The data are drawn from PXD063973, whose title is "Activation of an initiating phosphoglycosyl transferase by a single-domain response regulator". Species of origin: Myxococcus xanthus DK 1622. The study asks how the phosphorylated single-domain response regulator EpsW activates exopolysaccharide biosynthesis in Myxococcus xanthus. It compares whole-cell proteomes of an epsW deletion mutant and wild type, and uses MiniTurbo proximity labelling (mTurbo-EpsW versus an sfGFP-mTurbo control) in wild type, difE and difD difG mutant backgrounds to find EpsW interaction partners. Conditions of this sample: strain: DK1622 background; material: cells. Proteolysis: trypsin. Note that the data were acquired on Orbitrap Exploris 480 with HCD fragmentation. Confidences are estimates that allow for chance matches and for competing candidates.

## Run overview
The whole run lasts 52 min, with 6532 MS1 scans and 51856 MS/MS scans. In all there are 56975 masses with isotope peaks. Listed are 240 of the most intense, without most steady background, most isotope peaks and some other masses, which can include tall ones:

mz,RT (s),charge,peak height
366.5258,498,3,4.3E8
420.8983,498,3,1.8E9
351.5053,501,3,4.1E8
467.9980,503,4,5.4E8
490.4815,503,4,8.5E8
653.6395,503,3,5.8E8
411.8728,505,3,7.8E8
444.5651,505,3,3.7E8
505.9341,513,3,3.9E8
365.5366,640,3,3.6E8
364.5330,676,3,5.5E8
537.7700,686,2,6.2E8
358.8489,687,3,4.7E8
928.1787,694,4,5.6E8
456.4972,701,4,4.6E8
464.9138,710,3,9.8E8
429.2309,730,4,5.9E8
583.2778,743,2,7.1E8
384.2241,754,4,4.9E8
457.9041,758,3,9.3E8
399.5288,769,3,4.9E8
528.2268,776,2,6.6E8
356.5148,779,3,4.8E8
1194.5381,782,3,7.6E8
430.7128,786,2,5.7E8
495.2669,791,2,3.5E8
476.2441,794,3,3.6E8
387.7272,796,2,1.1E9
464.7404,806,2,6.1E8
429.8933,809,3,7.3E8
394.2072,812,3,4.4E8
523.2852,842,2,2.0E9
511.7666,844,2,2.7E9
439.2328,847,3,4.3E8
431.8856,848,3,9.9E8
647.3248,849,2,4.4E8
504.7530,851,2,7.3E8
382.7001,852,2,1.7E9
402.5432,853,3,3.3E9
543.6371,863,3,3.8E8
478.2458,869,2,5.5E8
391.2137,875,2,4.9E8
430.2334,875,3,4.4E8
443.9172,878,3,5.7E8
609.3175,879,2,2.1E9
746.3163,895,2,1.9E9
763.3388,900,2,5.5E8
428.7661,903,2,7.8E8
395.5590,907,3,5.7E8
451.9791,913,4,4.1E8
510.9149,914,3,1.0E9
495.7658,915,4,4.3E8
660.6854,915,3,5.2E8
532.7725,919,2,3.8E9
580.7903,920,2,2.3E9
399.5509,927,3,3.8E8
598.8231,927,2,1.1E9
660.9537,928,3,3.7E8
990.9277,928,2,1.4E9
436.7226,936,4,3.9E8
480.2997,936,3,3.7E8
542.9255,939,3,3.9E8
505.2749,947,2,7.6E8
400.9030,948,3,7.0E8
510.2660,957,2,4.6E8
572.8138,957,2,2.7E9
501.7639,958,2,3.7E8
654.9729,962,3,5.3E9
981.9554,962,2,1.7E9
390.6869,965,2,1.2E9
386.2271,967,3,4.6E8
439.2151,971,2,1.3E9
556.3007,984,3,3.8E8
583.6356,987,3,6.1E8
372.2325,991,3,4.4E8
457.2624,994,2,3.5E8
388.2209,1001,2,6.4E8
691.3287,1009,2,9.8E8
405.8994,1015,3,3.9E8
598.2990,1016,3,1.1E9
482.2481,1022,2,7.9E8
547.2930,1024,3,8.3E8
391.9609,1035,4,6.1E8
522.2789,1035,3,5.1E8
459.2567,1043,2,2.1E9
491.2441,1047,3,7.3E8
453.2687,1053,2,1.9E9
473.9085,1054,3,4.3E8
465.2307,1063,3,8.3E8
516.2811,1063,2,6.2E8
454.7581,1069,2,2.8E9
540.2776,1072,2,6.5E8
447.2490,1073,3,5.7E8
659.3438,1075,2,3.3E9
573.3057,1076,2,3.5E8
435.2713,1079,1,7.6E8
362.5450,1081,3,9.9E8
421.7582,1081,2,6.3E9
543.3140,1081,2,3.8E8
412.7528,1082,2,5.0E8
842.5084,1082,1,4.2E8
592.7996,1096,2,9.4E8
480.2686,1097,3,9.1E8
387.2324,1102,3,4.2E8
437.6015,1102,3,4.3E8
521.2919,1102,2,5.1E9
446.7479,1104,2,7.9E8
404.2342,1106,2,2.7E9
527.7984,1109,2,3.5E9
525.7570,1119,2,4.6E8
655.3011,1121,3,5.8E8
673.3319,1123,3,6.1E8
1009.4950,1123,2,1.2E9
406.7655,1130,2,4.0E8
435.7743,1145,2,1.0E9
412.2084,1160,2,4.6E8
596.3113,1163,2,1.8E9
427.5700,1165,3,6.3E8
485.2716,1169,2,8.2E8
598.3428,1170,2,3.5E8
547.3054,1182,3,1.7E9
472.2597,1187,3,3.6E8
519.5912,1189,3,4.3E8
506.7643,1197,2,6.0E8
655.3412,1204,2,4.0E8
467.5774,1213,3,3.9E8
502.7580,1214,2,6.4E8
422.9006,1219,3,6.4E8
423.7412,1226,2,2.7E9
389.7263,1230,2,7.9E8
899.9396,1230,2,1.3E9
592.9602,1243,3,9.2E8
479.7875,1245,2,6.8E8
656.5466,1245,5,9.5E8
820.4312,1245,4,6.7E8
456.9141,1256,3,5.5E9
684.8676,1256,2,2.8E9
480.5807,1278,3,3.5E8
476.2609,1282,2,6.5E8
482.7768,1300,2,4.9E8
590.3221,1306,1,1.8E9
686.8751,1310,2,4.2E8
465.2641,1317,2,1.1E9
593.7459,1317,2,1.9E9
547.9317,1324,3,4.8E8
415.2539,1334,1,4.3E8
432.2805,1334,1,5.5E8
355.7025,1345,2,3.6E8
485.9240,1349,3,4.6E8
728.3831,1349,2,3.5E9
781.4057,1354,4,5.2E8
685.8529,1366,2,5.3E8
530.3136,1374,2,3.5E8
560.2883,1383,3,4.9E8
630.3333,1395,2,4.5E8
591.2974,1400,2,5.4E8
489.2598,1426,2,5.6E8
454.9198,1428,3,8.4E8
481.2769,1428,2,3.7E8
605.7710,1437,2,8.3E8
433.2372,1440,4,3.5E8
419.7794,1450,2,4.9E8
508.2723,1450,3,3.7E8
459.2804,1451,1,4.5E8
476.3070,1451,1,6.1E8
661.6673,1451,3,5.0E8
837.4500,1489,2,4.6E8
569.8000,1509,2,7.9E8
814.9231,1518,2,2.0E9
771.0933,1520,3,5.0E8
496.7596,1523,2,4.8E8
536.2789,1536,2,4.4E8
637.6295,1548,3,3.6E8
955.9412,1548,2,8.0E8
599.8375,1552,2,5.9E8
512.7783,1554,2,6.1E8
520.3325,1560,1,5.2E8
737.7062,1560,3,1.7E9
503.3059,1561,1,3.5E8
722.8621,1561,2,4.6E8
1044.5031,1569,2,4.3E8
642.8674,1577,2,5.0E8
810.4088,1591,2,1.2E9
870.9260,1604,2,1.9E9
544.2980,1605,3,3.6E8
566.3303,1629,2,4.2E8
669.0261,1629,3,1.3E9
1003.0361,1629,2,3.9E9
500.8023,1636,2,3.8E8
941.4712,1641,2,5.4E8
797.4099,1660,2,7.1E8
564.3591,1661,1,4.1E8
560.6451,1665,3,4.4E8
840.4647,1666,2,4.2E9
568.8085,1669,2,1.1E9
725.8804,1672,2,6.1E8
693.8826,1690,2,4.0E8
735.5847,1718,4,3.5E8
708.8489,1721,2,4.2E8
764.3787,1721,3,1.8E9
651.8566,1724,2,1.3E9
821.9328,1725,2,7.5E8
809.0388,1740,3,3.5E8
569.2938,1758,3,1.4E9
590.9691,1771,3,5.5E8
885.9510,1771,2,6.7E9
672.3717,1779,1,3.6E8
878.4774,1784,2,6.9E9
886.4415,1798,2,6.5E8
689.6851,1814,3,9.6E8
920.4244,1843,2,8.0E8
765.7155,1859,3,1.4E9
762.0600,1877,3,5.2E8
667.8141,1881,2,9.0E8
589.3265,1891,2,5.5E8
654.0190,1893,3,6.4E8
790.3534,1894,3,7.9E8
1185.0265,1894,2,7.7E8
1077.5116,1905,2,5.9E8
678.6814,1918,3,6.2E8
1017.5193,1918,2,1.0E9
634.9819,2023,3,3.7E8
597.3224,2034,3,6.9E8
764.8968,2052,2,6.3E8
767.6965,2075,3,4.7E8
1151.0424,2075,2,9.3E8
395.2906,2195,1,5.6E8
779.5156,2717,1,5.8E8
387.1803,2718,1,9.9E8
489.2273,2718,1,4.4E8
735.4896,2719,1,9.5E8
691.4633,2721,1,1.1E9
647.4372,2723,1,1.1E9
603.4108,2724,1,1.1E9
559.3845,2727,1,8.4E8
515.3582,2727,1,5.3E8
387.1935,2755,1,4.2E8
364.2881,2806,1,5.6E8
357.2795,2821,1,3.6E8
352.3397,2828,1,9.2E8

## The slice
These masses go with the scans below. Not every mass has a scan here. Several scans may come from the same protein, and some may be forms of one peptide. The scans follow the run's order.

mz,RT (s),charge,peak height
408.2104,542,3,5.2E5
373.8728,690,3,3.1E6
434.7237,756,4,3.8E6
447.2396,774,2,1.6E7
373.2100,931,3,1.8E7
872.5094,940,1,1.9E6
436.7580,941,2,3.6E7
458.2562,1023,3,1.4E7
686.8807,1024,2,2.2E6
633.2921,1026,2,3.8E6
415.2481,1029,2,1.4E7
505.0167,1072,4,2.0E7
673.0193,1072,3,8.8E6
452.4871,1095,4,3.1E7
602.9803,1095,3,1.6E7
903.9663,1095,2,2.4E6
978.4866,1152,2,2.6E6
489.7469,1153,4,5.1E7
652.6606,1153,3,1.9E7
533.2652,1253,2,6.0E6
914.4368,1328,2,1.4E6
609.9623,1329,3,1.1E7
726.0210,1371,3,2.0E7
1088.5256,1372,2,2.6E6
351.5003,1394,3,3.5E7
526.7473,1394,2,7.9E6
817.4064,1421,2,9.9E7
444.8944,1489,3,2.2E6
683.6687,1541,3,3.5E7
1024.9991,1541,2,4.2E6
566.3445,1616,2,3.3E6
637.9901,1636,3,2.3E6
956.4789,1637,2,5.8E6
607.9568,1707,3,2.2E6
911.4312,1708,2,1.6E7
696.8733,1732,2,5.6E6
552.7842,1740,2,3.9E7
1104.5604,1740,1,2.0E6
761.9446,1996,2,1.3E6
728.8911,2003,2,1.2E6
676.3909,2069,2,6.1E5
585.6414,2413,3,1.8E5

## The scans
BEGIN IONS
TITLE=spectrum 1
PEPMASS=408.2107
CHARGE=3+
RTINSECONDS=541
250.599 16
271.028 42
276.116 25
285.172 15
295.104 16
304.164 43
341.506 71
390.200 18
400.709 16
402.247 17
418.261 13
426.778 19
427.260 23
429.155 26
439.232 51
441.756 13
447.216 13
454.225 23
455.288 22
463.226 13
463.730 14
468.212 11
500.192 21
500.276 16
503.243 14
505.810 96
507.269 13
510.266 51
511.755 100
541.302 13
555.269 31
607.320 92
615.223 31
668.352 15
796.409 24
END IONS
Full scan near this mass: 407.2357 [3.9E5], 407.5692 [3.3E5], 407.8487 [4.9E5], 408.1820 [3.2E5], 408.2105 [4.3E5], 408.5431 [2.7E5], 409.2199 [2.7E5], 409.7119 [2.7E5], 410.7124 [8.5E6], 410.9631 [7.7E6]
Best match: LSPEQEHNLR (prob. 99%)
Fragment annotation: 341.506 (y8³⁺), 390.200 (y6-NH3²⁺), 402.247 (y3), 454.225 (y7-H2O²⁺), 463.226 (y7²⁺), 463.730 (y7²⁺ isotope), 468.212 (b8²⁺), 503.243 (y8-NH3²⁺), 511.755 (y8²⁺), 555.269 (b5), 668.352 (y5), 796.409 (y6)

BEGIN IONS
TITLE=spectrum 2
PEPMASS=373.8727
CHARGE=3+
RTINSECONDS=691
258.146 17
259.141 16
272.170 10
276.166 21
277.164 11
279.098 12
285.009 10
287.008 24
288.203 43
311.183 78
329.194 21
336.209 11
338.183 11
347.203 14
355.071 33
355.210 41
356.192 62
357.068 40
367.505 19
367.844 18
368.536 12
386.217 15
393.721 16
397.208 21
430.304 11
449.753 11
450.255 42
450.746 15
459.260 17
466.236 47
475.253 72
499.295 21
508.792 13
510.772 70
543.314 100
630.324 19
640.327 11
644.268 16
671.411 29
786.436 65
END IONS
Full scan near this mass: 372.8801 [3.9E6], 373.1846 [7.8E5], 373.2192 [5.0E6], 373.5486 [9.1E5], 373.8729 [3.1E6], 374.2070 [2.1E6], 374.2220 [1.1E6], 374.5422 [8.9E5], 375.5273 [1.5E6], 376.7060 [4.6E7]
Best match: VAYDKPGLEK (prob. 99%)
Fragment annotation: 258.146 (y2-H2O), 336.209 (y6²⁺), 393.721 (y7²⁺), 397.208 (PGLE internal), 475.253 (y8²⁺), 510.772 (y9²⁺), 543.314 (y5), 671.411 (y6), 786.436 (y7)

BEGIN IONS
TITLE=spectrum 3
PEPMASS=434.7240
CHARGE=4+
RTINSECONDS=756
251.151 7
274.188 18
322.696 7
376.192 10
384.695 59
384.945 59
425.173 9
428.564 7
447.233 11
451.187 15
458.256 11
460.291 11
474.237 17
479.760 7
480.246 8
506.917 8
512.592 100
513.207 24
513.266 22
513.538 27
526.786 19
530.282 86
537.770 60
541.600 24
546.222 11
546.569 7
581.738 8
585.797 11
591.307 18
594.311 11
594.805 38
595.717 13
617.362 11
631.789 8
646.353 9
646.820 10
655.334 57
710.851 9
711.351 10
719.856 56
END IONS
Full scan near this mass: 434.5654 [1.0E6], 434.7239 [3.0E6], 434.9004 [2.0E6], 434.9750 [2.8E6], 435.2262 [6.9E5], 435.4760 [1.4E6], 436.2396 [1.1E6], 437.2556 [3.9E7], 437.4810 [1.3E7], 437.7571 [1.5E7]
Best match: LSPEQEHNLREEVR (prob. 99%)
Fragment annotation: 274.188 (y2), 384.695 (y12⁴⁺), 384.945 (y12⁴⁺ isotope), 458.256 (y7²⁺), 480.246 (y11³⁺), 512.592 (y12³⁺), 526.786 (y8²⁺), 541.600 (y13³⁺), 591.307 (y9²⁺), 646.820 (y10-NH3²⁺), 655.334 (y10²⁺), 710.851 (y11-H2O²⁺), 711.351 (y11-NH3²⁺), 719.856 (y11²⁺)

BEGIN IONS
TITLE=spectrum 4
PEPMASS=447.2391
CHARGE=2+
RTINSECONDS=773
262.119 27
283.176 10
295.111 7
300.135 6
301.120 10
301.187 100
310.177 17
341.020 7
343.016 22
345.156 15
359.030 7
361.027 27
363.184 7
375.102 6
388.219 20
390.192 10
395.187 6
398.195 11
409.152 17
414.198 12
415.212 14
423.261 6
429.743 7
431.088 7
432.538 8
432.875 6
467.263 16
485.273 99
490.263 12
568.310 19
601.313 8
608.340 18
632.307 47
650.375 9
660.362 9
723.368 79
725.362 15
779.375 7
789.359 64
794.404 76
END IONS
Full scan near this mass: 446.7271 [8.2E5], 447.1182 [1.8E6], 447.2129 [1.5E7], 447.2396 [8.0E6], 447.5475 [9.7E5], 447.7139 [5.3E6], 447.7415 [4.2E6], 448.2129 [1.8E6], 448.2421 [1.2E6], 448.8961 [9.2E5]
Best match: VADANLYK (prob. 99%)
Fragment annotation: 310.177 (y2), 414.198 (DANL internal), 423.261 (y3), 608.340 (y5), 723.368 (y6), 794.404 (y7)
Another precursor seems to contribute: NFM(ox)PSPGK [z=2] - 262.119 (b2), 301.187 (y3), 388.219 (y4), 409.152 (b3), 485.273 (y5), 632.307 (y6), 779.375 (y7)

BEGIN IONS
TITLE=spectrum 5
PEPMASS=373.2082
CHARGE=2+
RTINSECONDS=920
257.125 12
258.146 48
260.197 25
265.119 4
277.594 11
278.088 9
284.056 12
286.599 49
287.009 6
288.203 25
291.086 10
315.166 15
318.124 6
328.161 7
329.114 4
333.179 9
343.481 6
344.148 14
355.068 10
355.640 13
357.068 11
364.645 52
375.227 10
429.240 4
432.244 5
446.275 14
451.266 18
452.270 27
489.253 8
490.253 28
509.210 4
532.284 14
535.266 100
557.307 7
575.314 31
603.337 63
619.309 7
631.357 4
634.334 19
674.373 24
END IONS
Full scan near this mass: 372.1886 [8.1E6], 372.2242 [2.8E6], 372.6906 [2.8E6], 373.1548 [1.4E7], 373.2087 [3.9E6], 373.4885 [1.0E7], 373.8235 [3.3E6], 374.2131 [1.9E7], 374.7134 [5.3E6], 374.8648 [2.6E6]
Best match: AALDDLK (prob. 90%)
Fragment annotation: 260.197 (y2), 344.148 (LDD internal), 375.227 (y3), 490.253 (y4), 603.337 (y5), 674.373 (y6)

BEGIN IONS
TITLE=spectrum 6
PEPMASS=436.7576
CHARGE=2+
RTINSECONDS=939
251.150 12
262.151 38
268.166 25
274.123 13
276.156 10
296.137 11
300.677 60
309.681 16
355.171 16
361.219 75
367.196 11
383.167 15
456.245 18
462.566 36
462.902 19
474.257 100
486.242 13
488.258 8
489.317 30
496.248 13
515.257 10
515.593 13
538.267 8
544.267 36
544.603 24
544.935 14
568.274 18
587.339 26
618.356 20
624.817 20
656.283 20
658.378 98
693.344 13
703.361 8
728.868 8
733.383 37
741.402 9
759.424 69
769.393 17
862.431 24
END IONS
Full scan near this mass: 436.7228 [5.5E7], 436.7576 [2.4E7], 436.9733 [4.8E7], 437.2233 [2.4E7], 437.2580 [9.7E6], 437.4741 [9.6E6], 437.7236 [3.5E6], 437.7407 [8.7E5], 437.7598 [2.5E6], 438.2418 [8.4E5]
Best match: LTALPTEK (prob. 99%)
Fragment annotation: 268.166 (b3-H2O), 276.156 (y2), 456.245 (y4-H2O), 474.257 (y4), 587.339 (y5), 658.378 (y6), 759.424 (y7)
Another precursor seems to contribute: LSSAHLC(cam)LEDEKVSR [z=4] - 262.151 (y2), 361.219 (y3), 489.317 (y4), 618.356 (y5), 733.383 (y6), 862.431 (y7)

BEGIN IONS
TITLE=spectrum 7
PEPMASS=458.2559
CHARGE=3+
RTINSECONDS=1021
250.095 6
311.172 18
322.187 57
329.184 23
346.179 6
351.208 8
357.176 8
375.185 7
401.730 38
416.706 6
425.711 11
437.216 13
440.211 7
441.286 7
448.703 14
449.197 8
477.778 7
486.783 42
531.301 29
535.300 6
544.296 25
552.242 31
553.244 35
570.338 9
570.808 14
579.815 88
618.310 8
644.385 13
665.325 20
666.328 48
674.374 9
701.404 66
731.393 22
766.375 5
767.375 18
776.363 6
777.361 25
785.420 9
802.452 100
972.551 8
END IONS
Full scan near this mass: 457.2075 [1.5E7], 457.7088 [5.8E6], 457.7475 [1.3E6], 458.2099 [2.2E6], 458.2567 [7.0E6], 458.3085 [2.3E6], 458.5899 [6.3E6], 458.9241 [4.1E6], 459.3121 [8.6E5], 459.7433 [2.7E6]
Best match: TIADGLTGINNKR (prob. 99%)
Fragment annotation: 329.184 (GLTG internal), 351.208 (y6²⁺), 357.176 (IADG internal), 401.730 (y7²⁺), 440.211 (b5-H2O), 477.778 (y9-H2O²⁺), 486.783 (y9²⁺), 531.301 (y4), 544.296 (y10²⁺), 570.808 (y11-H2O²⁺), 579.815 (y11²⁺), 644.385 (y5), 701.404 (y6), 785.420 (y7-NH3), 802.452 (y7), 972.551 (y9)

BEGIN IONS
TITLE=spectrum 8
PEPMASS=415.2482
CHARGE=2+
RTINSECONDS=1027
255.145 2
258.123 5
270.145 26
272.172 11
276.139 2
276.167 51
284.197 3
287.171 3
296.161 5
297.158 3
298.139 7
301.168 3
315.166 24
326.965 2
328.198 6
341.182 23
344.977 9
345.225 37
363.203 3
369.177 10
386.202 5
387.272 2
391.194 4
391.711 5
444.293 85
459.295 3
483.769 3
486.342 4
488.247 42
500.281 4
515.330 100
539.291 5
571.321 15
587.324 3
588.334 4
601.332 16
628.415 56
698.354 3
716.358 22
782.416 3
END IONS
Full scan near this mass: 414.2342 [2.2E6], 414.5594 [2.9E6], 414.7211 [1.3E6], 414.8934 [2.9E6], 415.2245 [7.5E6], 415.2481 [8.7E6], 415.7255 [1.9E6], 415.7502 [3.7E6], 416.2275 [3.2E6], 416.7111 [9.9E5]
Best match: QKQ(deam)VGIR (prob. 70%); else DAKAVVAR (prob. 10%); else other (prob. 20%)
Fragment annotation (best match): 287.171 (y5²⁺), 345.225 (y3), 369.177 (b3-NH3), 386.202 (b3), 444.293 (y4)

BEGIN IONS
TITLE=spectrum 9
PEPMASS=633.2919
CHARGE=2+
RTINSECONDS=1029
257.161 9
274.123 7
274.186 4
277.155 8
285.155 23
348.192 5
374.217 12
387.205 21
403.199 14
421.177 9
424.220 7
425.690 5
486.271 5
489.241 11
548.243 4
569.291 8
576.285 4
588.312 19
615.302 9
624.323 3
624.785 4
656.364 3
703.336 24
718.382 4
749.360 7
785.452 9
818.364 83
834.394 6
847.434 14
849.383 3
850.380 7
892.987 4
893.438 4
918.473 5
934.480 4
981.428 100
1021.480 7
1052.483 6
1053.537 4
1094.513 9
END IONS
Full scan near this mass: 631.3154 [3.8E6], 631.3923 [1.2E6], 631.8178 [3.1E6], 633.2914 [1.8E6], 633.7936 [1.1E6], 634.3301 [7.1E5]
Best match: GNIYDDVDQAR (prob. 99%)
Fragment annotation: 257.161 (a3), 277.155 (IY internal), 285.155 (b3), 374.217 (y3), 489.241 (y4), 588.312 (y5), 703.336 (y6), 818.364 (y7), 981.428 (y8), 1094.513 (y9)

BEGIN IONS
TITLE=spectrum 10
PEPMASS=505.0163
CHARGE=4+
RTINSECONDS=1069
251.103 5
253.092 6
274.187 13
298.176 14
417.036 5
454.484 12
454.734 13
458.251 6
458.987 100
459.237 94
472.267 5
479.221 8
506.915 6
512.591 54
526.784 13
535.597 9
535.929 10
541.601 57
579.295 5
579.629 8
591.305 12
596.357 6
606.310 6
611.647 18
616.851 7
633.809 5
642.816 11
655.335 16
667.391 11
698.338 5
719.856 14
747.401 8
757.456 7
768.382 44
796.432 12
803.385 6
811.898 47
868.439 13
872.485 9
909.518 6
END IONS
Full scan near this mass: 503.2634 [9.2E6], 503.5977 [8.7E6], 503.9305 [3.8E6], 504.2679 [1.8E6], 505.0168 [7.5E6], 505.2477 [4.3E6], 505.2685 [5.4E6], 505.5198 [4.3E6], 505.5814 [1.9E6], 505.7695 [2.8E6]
Relative to scan 3, the neutral mass is about 281.17 Da heavier. Recurring here: scan 3's y2, y7²⁺, y8²⁺, y9²⁺, y10²⁺, y11²⁺, y12³⁺ and y13³⁺.
Best match: LAPLSPEQEHNLREEVR (prob. 99%)
Fragment annotation: 274.187 (y2), 298.176 (PLS internal), 458.251 (y7²⁺), 458.987 (y15⁴⁺), 459.237 (y15⁴⁺ isotope), 512.591 (y12³⁺), 526.784 (y8²⁺), 541.601 (y13³⁺), 579.295 (y14³⁺), 579.629 (y14³⁺ isotope), 591.305 (y9²⁺), 611.647 (y15³⁺), 655.335 (y10²⁺), 719.856 (y11²⁺), 768.382 (y12²⁺), 803.385 (y13-NH3²⁺), 811.898 (y13²⁺), 868.439 (y14²⁺)

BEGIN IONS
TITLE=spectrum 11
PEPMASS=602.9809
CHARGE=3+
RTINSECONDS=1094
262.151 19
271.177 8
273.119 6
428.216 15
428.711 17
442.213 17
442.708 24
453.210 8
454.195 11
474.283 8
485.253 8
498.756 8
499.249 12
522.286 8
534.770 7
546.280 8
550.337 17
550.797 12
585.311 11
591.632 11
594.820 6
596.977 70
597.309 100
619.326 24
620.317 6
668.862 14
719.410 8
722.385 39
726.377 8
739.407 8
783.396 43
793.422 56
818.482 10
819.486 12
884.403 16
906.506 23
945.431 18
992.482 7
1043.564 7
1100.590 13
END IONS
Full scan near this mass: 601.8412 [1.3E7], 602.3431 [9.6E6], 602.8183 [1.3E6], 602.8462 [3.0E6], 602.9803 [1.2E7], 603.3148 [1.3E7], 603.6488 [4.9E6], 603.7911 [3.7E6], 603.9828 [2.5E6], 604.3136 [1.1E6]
Best match: QINDVHGHLAGDYVLR (prob. 99%)
Fragment annotation: 271.177 (y2-NH3), 442.213 (b8-H2O²⁺), 442.708 (b8-NH3²⁺), 453.210 (b4-H2O), 454.195 (b4-NH3), 498.756 (b9-H2O²⁺), 499.249 (b9-NH3²⁺), 522.286 (y9²⁺), 534.770 (b10-NH3²⁺), 550.337 (y4), 550.797 (y10²⁺), 596.977 (precursor-H2O³⁺), 597.309 (precursor-NH3³⁺), 619.326 (y11²⁺), 668.862 (y12²⁺), 722.385 (y6), 726.377 (y13²⁺), 783.396 (y14²⁺), 793.422 (y7), 884.403 (b8-NH3), 906.506 (y8), 1043.564 (y9), 1100.590 (y10)

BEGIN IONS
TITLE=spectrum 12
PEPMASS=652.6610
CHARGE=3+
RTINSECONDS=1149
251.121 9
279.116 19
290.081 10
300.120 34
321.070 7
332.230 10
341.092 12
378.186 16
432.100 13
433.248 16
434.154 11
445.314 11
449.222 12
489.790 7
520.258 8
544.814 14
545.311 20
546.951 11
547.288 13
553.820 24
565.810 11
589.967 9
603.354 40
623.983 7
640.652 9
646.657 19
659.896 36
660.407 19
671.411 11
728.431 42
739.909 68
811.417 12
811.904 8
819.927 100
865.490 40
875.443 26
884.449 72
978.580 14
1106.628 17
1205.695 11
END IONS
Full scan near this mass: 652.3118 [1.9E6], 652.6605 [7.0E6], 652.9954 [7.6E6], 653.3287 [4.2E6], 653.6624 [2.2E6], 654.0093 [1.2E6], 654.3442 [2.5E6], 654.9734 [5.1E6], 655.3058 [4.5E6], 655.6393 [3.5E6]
Best match: STEC(cam)C(cam)LVQIHGPELGKK (prob. 99%)
Fragment annotation: 290.081 (EC(cam) internal), 300.120 (b3-H2O), 321.070 (C(cam)C(cam) internal), 332.230 (y3), 433.248 (y8²⁺), 434.154 (C(cam)C(cam)L internal), 445.314 (y4), 489.790 (y9²⁺), 544.814 (y10-H2O²⁺), 545.311 (y10-NH3²⁺), 546.951 (y14³⁺), 547.288 (y14³⁺ isotope), 553.820 (y10²⁺), 589.967 (y15³⁺), 603.354 (y11²⁺), 646.657 (precursor-H2O³⁺), 659.896 (y12²⁺), 671.411 (y6), 728.431 (y7), 739.909 (y13²⁺), 811.417 (y14-NH3²⁺), 819.927 (y14²⁺), 865.490 (y8), 875.443 (y15-H2O²⁺), 884.449 (y15²⁺), 978.580 (y9), 1106.628 (y10), 1205.695 (y11)

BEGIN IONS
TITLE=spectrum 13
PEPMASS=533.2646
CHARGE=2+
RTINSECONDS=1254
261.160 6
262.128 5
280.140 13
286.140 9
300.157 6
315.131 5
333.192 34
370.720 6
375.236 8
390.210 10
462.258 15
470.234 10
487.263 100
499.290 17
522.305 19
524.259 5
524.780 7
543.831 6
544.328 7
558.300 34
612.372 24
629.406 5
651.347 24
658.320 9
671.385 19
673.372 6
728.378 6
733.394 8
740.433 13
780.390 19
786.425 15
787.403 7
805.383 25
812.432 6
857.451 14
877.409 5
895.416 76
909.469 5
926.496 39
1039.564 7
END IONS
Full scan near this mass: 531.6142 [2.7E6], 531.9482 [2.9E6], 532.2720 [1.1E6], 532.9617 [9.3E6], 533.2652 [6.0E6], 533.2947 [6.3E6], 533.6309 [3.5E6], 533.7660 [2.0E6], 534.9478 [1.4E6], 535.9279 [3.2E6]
Best match: GIDEEFTVR (prob. 99%)
Fragment annotation: 286.140 (b3), 375.236 (y3), 522.305 (y4), 524.259 (precursor-H2O²⁺), 651.347 (y5), 780.390 (y6), 877.409 (y7-H2O), 895.416 (y7)
Another precursor seems to contribute: KALDALQADLAPSQR [z=3] - 390.210 (y3), 487.263 (y4), 499.290 (b5), 558.300 (y5), 612.372 (b6), 671.385 (y6), 740.433 (b7), 857.451 (y8), 926.496 (b9)

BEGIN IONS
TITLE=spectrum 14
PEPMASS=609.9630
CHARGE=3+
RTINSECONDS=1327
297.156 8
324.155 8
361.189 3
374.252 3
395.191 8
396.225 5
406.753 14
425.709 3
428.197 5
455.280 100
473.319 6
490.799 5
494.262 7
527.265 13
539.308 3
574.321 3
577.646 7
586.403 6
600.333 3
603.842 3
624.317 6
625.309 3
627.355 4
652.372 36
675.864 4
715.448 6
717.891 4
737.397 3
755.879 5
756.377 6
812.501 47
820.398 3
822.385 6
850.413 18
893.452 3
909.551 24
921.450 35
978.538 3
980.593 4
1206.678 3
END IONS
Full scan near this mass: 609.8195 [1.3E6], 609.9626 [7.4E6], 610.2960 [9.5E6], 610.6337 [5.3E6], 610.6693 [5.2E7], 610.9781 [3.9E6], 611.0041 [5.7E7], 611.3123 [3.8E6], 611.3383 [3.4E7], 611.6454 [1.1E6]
Relative to scan 12, this peptide measures about 128.09 Da lighter. Moved by the same mass, divided by the ion's charge: scan 12's y7 to 600.333 (y6 here), y8 to 737.397 (y7 here), y10 to 978.538 (y9 here), y11²⁺ to 539.308 (y10²⁺ here), y13²⁺ to 675.864 (y12²⁺ here).
Best match: STEC(cam)C(cam)LVQIHGPELGK (prob. 90%)
Fragment annotation: 539.308 (y10²⁺), 600.333 (y6), 675.864 (y12²⁺), 737.397 (y7), 755.879 (y13²⁺), 756.377 (y13²⁺ isotope), 820.398 (y14²⁺), 978.538 (y9)
Another precursor seems to contribute: VPAQMPPEAPPELVAKR [z=3] - 374.252 (y3), 396.225 (b4), 473.319 (y4), 527.265 (b5), 586.403 (y5), 624.317 (b6), 715.448 (y6), 812.501 (y7), 850.413 (b8), 909.551 (y8), 921.450 (b9), 980.593 (y9), 1206.678 (y11)

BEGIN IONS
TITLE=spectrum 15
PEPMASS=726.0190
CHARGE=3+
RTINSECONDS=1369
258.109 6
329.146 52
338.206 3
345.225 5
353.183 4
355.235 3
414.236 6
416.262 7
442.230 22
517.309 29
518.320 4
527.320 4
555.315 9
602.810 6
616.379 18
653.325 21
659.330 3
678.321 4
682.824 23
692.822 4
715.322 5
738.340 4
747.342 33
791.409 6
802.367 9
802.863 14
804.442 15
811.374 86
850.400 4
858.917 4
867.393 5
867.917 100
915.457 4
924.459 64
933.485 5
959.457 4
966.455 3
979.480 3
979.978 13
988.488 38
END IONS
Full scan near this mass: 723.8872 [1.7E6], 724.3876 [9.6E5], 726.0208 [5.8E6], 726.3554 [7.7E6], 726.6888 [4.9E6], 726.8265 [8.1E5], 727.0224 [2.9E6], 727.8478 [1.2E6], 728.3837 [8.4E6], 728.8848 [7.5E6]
Best match: AEQLLQEC(cam)RDEGMVTAIGR (prob. 99%)
Fragment annotation: 258.109 (EQ internal), 329.146 (b3), 345.225 (y3), 355.235 (QLL internal), 414.236 (a4), 416.262 (y4), 442.230 (b4), 517.309 (y5), 527.320 (a5), 555.315 (b5), 602.810 (y11²⁺), 616.379 (y6), 659.330 (y17³⁺), 682.824 (y12²⁺), 715.322 (b12²⁺), 738.340 (y13-H2O²⁺), 747.342 (y13²⁺), 802.367 (y14-H2O²⁺), 802.863 (y14-NH3²⁺), 804.442 (y8), 811.374 (y14²⁺), 858.917 (y15-H2O²⁺), 867.917 (y15²⁺), 924.459 (y16²⁺), 933.485 (y9), 979.480 (y17-H2O²⁺), 979.978 (y17-NH3²⁺), 988.488 (y17²⁺)

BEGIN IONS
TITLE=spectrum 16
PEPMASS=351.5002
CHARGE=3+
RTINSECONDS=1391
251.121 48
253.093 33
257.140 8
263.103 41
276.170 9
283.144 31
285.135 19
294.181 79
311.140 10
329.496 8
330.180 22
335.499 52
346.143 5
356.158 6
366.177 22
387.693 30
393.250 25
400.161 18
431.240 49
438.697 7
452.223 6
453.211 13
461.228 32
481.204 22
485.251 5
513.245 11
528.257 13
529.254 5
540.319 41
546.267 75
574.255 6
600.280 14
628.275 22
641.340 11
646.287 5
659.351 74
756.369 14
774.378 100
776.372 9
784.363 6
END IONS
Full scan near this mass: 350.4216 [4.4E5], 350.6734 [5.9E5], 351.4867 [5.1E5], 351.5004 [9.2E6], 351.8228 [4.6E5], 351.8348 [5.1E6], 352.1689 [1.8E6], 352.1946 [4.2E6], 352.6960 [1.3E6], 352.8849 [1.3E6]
Best match: MFDIDHFK (prob. 99%)
Fragment annotation: 251.121 (a2), 253.093 (DH internal), 257.140 (HF-CO internal), 263.103 (FD internal), 276.170 (y2-H2O), 285.135 (HF internal), 294.181 (y2), 330.180 (y5²⁺), 366.177 (IDH internal), 387.693 (y6²⁺), 400.161 (DHF internal), 431.240 (y3), 452.223 (y7-H2O²⁺), 461.228 (y7²⁺), 481.204 (DIDH internal), 513.245 (IDHF internal), 528.257 (y4-H2O), 546.267 (y4), 641.340 (y5-H2O), 659.351 (y5), 756.369 (y6-H2O), 774.378 (y6)

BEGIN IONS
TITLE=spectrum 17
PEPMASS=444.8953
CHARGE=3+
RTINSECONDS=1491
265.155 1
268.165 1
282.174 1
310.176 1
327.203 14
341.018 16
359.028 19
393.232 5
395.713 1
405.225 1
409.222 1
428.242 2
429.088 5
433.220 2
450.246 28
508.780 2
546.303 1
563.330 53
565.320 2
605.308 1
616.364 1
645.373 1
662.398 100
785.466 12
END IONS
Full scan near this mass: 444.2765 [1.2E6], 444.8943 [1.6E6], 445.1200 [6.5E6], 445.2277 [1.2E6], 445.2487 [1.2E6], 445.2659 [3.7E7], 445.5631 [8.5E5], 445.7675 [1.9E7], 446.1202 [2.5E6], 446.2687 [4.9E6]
Best match: RTFIDQYFSR (prob. 60%); else other (prob. 40%)
Fragment annotation: 405.225 (b3), 409.222 (y3)

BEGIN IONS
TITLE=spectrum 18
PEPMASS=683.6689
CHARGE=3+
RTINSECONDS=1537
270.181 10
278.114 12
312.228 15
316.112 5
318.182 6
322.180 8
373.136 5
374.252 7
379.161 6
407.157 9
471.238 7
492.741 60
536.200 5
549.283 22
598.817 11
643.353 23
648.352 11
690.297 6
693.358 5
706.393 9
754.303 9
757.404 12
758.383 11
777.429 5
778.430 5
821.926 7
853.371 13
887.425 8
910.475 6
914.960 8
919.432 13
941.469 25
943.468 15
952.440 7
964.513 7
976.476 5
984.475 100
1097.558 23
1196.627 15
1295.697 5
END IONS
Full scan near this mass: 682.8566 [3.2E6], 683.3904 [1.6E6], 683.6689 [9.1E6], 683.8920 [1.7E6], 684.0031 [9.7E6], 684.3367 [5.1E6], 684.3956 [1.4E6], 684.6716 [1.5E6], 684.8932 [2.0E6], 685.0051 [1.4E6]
Best match: YGGEEFAVVLPEDGPDKAR (prob. 99%)
Fragment annotation: 270.181 (AVV internal), 278.114 (b3), 312.228 (VVL internal), 316.112 (GEE internal), 318.182 (FAV internal), 322.180 (y6²⁺), 373.136 (GGEE internal), 374.252 (y3), 379.161 (a4), 407.157 (b4), 492.741 (y9²⁺), 536.200 (b5), 549.283 (y10²⁺), 598.817 (y11²⁺), 643.353 (y6), 648.352 (y12²⁺), 754.303 (b7), 757.404 (y14²⁺), 758.383 (y7), 821.926 (y15²⁺), 853.371 (b8), 887.425 (y8), 914.960 (y17²⁺), 943.468 (y18²⁺), 952.440 (b9), 984.475 (y9), 1097.558 (y10), 1196.627 (y11), 1295.697 (y12)

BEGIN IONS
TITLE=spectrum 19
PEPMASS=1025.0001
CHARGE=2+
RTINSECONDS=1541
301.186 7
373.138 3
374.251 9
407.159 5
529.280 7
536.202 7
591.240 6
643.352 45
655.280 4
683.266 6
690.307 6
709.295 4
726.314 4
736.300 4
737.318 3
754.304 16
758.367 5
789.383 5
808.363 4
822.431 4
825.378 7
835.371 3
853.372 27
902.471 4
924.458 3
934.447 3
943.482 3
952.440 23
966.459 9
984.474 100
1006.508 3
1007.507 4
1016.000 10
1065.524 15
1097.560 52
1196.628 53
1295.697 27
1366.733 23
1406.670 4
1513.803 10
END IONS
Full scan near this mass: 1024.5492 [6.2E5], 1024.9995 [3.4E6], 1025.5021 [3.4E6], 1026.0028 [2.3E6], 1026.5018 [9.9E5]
Same neutral mass as scan 18, in a different charge state and at about the same time. Recurring here: that scan's b8, b9, y3, y6, y9, y10, y11 and y12.
Best match: YGGEEFAVVLPEDGPDKAR (prob. 99%)
Fragment annotation: 373.138 (GGEE internal), 374.251 (y3), 407.159 (b4), 536.202 (b5), 643.352 (y6), 683.266 (b6), 726.314 (a7), 736.300 (b7-H2O), 754.304 (b7), 825.378 (a8), 853.372 (b8), 952.440 (b9), 966.459 (y9-H2O), 984.474 (y9), 1016.000 (precursor-H2O²⁺), 1065.524 (b10), 1097.560 (y10), 1196.628 (y11), 1295.697 (y12), 1366.733 (y13), 1513.803 (y14)

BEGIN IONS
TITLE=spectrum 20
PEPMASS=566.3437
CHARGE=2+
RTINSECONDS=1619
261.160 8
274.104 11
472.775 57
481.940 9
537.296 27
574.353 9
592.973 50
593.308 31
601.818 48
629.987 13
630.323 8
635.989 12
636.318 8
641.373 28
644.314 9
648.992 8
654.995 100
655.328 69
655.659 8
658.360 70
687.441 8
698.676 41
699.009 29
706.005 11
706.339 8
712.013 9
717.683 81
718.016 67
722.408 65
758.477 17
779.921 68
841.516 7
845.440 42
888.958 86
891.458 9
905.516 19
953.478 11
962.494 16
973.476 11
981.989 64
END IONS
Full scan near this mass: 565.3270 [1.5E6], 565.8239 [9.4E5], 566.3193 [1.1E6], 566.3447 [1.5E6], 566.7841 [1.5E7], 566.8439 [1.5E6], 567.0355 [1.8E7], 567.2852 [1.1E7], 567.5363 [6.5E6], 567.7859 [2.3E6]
Best match: no peptide assigned

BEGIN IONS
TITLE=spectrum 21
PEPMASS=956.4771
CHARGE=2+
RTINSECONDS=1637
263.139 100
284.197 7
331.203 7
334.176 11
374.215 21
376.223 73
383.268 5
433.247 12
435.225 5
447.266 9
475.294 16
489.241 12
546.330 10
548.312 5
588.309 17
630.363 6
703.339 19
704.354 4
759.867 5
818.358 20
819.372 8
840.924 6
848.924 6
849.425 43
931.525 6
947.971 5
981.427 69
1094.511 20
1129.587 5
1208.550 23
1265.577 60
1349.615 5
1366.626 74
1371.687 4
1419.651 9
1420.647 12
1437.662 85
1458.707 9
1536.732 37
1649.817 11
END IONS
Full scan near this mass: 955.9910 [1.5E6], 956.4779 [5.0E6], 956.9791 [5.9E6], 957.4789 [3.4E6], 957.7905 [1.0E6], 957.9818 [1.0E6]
Compared with scan 9, this peptide measures about 646.37 Da heavier. The peaks in common include scan 9's y3, y4, y5, y6, y7, y8 and y9. Moved by the same mass: scan 9's b3 to 931.525 (b9 here).
Best match: YVIVATGNIYDDVDQAR (prob. 99%)
Fragment annotation: 263.139 (b2), 284.197 (IVA internal), 374.215 (y3), 376.223 (b3), 383.268 (VIVA internal), 475.294 (b4), 489.241 (y4), 546.330 (b5), 588.309 (y5), 703.339 (y6), 759.867 (y14-H2O²⁺), 818.358 (y7), 931.525 (b9), 947.971 (precursor-NH3²⁺), 981.427 (y8), 1094.511 (y9), 1208.550 (y10), 1265.577 (y11), 1366.626 (y12), 1419.651 (y13-H2O), 1420.647 (y13-NH3), 1437.662 (y13), 1536.732 (y14), 1649.817 (y15)

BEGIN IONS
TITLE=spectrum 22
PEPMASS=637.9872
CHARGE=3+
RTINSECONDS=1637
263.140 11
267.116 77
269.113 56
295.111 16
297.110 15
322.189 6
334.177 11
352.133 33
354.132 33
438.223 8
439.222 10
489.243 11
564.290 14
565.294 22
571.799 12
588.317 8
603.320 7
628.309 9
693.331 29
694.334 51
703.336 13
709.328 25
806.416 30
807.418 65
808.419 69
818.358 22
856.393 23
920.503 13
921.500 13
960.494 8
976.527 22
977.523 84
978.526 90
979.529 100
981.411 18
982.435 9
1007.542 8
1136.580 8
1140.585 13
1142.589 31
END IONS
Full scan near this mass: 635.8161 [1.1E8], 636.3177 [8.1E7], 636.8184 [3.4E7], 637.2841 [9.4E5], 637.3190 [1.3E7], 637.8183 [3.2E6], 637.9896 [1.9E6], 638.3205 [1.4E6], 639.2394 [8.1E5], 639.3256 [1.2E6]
Same neutral mass as scan 21, in a different charge state and at about the same time. Recurring here: scan 21's b2, y4, y5, y6, y7 and y8.
Best match: YVIVATGNIYDDVDQAR (prob. 90%)
Fragment annotation: 263.140 (b2), 489.243 (y4), 588.317 (y5), 703.336 (y6), 818.358 (y7), 981.411 (y8)

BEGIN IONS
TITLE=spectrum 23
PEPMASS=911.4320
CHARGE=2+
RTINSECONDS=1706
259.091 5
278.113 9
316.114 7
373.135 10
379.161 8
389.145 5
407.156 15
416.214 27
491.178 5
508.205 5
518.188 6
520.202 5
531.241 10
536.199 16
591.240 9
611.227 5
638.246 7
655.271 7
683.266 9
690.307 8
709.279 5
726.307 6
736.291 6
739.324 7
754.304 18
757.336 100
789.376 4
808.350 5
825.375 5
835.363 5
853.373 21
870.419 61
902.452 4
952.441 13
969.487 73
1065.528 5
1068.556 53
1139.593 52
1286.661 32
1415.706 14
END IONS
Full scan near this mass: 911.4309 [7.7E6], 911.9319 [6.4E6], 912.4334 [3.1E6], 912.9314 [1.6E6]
Against scan 18, the neutral mass is about 227.14 Da lighter. The peaks in common include that scan's b3, b4, b5, b7, b8 and b9. Shifted by that mass: that scan's y6 to 416.214 (y4 here), y7 to 531.241 (y5 here), y9 to 757.336 (y7 here), y10 to 870.419 (y8 here), y11 to 969.487 (y9 here).
Best match: YGGEEFAVVLPEDGPDK (prob. 99%)
Fragment annotation: 259.091 (EE internal), 278.113 (b3), 316.114 (GEE internal), 373.135 (GGEE internal), 379.161 (a4), 389.145 (b4-H2O), 407.156 (b4), 416.214 (y4), 508.205 (a5), 518.188 (b5-H2O), 531.241 (y5), 536.199 (b5), 611.227 (PEDGPD internal), 655.271 (a6), 683.266 (b6), 726.307 (a7), 736.291 (b7-H2O), 739.324 (y7-H2O), 754.304 (b7), 757.336 (y7), 825.375 (a8), 835.363 (b8-H2O), 853.373 (b8), 870.419 (y8), 952.441 (b9), 969.487 (y9), 1065.528 (b10), 1068.556 (y10), 1139.593 (y11), 1286.661 (y12), 1415.706 (y13)

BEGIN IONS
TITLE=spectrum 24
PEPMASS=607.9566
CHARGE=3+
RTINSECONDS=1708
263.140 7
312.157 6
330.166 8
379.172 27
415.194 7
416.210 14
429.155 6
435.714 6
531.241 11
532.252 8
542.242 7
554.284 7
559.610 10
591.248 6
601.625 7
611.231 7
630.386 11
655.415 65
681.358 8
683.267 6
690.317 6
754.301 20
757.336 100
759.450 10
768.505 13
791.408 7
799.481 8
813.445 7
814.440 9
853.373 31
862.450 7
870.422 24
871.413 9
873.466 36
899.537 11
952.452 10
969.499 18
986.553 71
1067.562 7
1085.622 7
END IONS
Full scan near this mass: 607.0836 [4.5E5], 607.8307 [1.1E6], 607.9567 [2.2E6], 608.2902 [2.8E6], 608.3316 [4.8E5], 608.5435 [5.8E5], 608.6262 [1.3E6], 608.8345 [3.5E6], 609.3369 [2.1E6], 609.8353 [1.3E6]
Same neutral mass as scan 23, at another charge and at about the same time. Recurring here: scan 23's b6, b7, b8, y4, y5, y7 and y8.
Best match: YGGEEFAVVLPEDGPDK (prob. 90%)
Fragment annotation: 379.172 (y7²⁺), 416.210 (y4), 435.714 (y8²⁺), 531.241 (y5), 611.231 (PEDGPD internal), 683.267 (b6), 754.301 (b7), 757.336 (y7), 853.373 (b8), 870.422 (y8)

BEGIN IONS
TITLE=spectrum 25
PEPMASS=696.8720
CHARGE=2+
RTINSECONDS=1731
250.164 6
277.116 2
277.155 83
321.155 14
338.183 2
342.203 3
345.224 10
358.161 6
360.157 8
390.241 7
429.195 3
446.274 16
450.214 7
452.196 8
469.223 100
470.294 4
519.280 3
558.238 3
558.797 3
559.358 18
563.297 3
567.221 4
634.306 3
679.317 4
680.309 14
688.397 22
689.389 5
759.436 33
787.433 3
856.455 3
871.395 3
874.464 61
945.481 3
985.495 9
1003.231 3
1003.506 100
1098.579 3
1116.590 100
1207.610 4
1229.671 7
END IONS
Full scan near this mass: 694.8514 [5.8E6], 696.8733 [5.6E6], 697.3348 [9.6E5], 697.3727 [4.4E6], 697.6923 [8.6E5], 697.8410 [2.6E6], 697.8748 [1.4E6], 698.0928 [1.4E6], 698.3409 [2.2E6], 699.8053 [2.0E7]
Best match: YLIEDAELTIGR (prob. 99%)
Fragment annotation: 277.155 (b2), 345.224 (y3), 358.161 (IED internal), 390.241 (b3), 429.195 (IEDA internal), 446.274 (y4), 519.280 (b4), 558.797 (y10²⁺), 559.358 (y5), 634.306 (b5), 688.397 (y6), 759.436 (y7), 856.455 (y8-H2O), 874.464 (y8), 985.495 (y9-H2O), 1003.506 (y9), 1098.579 (y10-H2O), 1116.590 (y10), 1229.671 (y11)
Another precursor seems to contribute: LEHAFASDPSSAAYKPLAEAYLSMGR [z=4] - 450.214 (y4), 563.297 (y5), 871.395 (b8), 1207.610 (y11)

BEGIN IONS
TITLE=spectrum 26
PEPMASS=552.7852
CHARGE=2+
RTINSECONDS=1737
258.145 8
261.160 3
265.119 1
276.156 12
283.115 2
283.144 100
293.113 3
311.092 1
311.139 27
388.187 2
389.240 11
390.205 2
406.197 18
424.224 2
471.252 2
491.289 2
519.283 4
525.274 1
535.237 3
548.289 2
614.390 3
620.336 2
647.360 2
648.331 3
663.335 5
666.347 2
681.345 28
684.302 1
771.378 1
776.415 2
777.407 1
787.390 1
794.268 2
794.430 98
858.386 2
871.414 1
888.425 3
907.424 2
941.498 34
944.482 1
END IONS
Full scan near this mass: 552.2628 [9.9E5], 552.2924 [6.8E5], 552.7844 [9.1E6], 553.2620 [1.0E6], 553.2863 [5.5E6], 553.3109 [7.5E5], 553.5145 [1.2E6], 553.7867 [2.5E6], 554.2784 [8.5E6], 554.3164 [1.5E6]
Best match: YFLEYLEK (prob. 99%)
Fragment annotation: 258.145 (y2-H2O), 261.160 (FL internal), 265.119 (EY-CO internal), 276.156 (y2), 283.144 (a2), 293.113 (EY internal), 311.139 (b2), 388.187 (LEY-H2O internal), 389.240 (y3), 390.205 (FLE internal), 406.197 (LEY internal), 424.224 (b3), 471.252 (y7²⁺), 519.283 (LEYL internal), 535.237 (EYLE internal), 663.335 (y5-H2O), 681.345 (y5), 776.415 (y6-H2O), 777.407 (y6-NH3), 794.430 (y6), 941.498 (y7)

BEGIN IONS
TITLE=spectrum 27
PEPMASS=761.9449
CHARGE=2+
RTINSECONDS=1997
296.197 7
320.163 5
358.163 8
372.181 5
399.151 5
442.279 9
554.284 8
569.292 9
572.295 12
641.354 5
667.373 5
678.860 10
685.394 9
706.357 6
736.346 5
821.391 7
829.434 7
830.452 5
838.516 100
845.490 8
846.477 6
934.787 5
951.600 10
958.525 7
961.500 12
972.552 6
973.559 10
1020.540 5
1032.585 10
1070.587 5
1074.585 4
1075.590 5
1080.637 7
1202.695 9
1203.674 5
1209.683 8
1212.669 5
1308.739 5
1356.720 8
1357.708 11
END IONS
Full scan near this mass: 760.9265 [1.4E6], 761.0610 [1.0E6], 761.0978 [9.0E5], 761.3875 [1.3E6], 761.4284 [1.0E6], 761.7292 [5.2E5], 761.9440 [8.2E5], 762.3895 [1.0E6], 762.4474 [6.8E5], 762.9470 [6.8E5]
Best match: LTVEEIPSLVPVAR (prob. 90%)
Fragment annotation: 296.197 (b3-H2O), 358.163 (VEE internal), 442.279 (y4), 554.284 (b5-H2O), 572.295 (b5), 667.373 (b6-H2O), 838.516 (y8), 951.600 (y9), 1080.637 (y10), 1209.683 (y11), 1308.739 (y12)

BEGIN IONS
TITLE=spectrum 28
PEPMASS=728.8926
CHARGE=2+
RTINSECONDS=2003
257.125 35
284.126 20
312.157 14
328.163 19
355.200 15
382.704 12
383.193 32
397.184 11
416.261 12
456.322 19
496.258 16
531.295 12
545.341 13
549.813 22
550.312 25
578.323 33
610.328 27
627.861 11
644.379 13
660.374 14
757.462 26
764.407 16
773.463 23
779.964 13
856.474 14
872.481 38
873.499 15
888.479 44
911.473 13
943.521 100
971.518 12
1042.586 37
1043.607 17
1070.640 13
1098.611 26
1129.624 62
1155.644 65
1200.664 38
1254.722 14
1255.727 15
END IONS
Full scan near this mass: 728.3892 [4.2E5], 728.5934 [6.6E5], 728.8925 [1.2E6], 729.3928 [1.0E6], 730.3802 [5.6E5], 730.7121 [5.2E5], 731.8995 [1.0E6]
Best match: AGQASVADLLDLAGR (prob. 99%)
Fragment annotation: 257.125 (b3), 328.163 (b4), 397.184 (b5-H2O), 416.261 (y4), 496.258 (b6-H2O), 531.295 (y5), 644.379 (y6), 757.462 (y7), 872.481 (y8), 943.521 (y9), 1042.586 (y10), 1129.624 (y11), 1200.664 (y12)

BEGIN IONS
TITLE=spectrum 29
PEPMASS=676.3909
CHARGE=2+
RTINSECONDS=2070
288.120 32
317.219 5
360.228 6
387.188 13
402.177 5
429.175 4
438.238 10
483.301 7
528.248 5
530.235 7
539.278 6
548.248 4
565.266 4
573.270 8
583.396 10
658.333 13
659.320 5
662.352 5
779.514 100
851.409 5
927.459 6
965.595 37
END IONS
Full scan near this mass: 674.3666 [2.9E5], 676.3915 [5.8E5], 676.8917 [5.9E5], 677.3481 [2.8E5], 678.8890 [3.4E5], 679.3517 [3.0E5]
Best match: SAEVWPVPVVLR (prob. 85%); else other (prob. 15%)
Fragment annotation: 288.120 (b3), 387.188 (b4), 483.301 (y8²⁺), 573.270 (b5), 583.396 (y5), 779.514 (y7), 965.595 (y8)

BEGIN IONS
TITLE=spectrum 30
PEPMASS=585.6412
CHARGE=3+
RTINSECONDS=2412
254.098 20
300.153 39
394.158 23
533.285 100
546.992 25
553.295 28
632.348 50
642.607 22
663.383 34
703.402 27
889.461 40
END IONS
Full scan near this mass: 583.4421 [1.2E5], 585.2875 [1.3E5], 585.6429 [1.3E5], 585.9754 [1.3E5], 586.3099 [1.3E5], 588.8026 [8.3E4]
Best match: DALEPNLLDAAVGMVAR (prob. 90%)
Fragment annotation: 300.153 (b3), 533.285 (y5), 553.295 (PNLLD internal), 632.348 (y6), 703.402 (y7), 889.461 (y9)

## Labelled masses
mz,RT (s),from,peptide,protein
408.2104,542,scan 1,LSPEQEHNLR,kamD
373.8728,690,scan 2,VAYDKPGLEK,Aminopeptidase (Q1CXD4)
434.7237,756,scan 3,LSPEQEHNLREEVR,kamD
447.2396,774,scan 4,VADANLYK,diguanylate cyclase (Q1DC46)
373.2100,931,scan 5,AALDDLK,kamD
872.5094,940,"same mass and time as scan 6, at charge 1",LTALPTEK,kamD
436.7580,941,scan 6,LTALPTEK,kamD
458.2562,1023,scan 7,TIADGLTGINNKR,diguanylate cyclase (Q1DC46)
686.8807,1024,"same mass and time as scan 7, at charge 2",TIADGLTGINNKR,diguanylate cyclase (Q1DC46)
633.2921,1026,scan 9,GNIYDDVDQAR,kamD
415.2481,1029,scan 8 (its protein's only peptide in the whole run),QKQ(deam)VGIR (uncertain),"Sua5/YciO/YrdC/YwlC family protein (Q1D5P5), if the peptide is right (rests on one peptide)"
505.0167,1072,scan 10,LAPLSPEQEHNLREEVR,kamD
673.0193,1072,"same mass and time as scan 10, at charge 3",LAPLSPEQEHNLREEVR,kamD
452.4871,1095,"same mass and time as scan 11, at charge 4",QINDVHGHLAGDYVLR,diguanylate cyclase (Q1DC46)
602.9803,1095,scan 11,QINDVHGHLAGDYVLR,diguanylate cyclase (Q1DC46)
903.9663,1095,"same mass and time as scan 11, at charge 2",QINDVHGHLAGDYVLR,diguanylate cyclase (Q1DC46)
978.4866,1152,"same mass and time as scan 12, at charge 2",STEC(cam)C(cam)LVQIHGPELGKK,diguanylate cyclase (Q1DC46)
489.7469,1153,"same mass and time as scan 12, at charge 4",STEC(cam)C(cam)LVQIHGPELGKK,diguanylate cyclase (Q1DC46)
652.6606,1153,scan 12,STEC(cam)C(cam)LVQIHGPELGKK,diguanylate cyclase (Q1DC46)
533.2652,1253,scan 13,GIDEEFTVR,kamD
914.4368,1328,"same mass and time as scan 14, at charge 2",STEC(cam)C(cam)LVQIHGPELGK,diguanylate cyclase (Q1DC46)
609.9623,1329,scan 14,STEC(cam)C(cam)LVQIHGPELGK,diguanylate cyclase (Q1DC46)
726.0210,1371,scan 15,AEQLLQEC(cam)RDEGMVTAIGR,kamD
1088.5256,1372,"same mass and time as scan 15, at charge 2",AEQLLQEC(cam)RDEGMVTAIGR,kamD
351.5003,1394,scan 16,MFDIDHFK,diguanylate cyclase (Q1DC46)
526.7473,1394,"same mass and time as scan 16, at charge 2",MFDIDHFK,diguanylate cyclase (Q1DC46)
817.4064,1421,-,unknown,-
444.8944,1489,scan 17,RTFIDQYFSR (uncertain),"kamD, if the peptide is right"
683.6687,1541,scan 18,YGGEEFAVVLPEDGPDKAR,diguanylate cyclase (Q1DC46)
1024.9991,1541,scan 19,YGGEEFAVVLPEDGPDKAR,diguanylate cyclase (Q1DC46)
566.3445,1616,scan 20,unknown,-
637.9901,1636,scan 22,YVIVATGNIYDDVDQAR,kamD
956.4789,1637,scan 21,YVIVATGNIYDDVDQAR,kamD
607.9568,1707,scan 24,YGGEEFAVVLPEDGPDK,diguanylate cyclase (Q1DC46)
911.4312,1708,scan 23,YGGEEFAVVLPEDGPDK,diguanylate cyclase (Q1DC46)
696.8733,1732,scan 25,YLIEDAELTIGR,diguanylate cyclase (Q1DC46)
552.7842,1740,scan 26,YFLEYLEK,diguanylate cyclase (Q1DC46)
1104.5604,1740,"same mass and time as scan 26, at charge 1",YFLEYLEK,diguanylate cyclase (Q1DC46)
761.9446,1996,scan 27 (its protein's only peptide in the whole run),LTVEEIPSLVPVAR,Xylulokinase (Q1D8D3) (rests on one peptide)
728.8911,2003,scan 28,AGQASVADLLDLAGR,Aminopeptidase (Q1CXD4)
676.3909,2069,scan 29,SAEVWPVPVVLR,Aminopeptidase (Q1CXD4)
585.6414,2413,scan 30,DALEPNLLDAAVGMVAR,Aminopeptidase (Q1CXD4)

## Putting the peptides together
- Scans 1, 3, 5, 6, 9, 10, 13, 15, 21 and 22: 9 peptides of D-lysine 5,6-aminomutase, alpha subunit (kamD, Q1D462). These scans cover residues 97-121, 126-132, 154-170, 437-445 and 461-479 of its 516 residues. Scan 17 may belong here too.
- Scans 2, 28, 29 and 30: 4 peptides of Aminopeptidase (MXAN_6822, Q1CXD4). These scans cover residues 474-485, 529-538, 564-578 and 675-691 of its 850 residues.
- Scans 4, 7, 11, 12, 14, 16, 18, 19, 23, 24, 25 and 26: 10 peptides of diguanylate cyclase (MXAN_1525, Q1DC46). These scans cover residues 82-110, 194-214, 230-253, 272-290 and 336-343 of its 354 residues.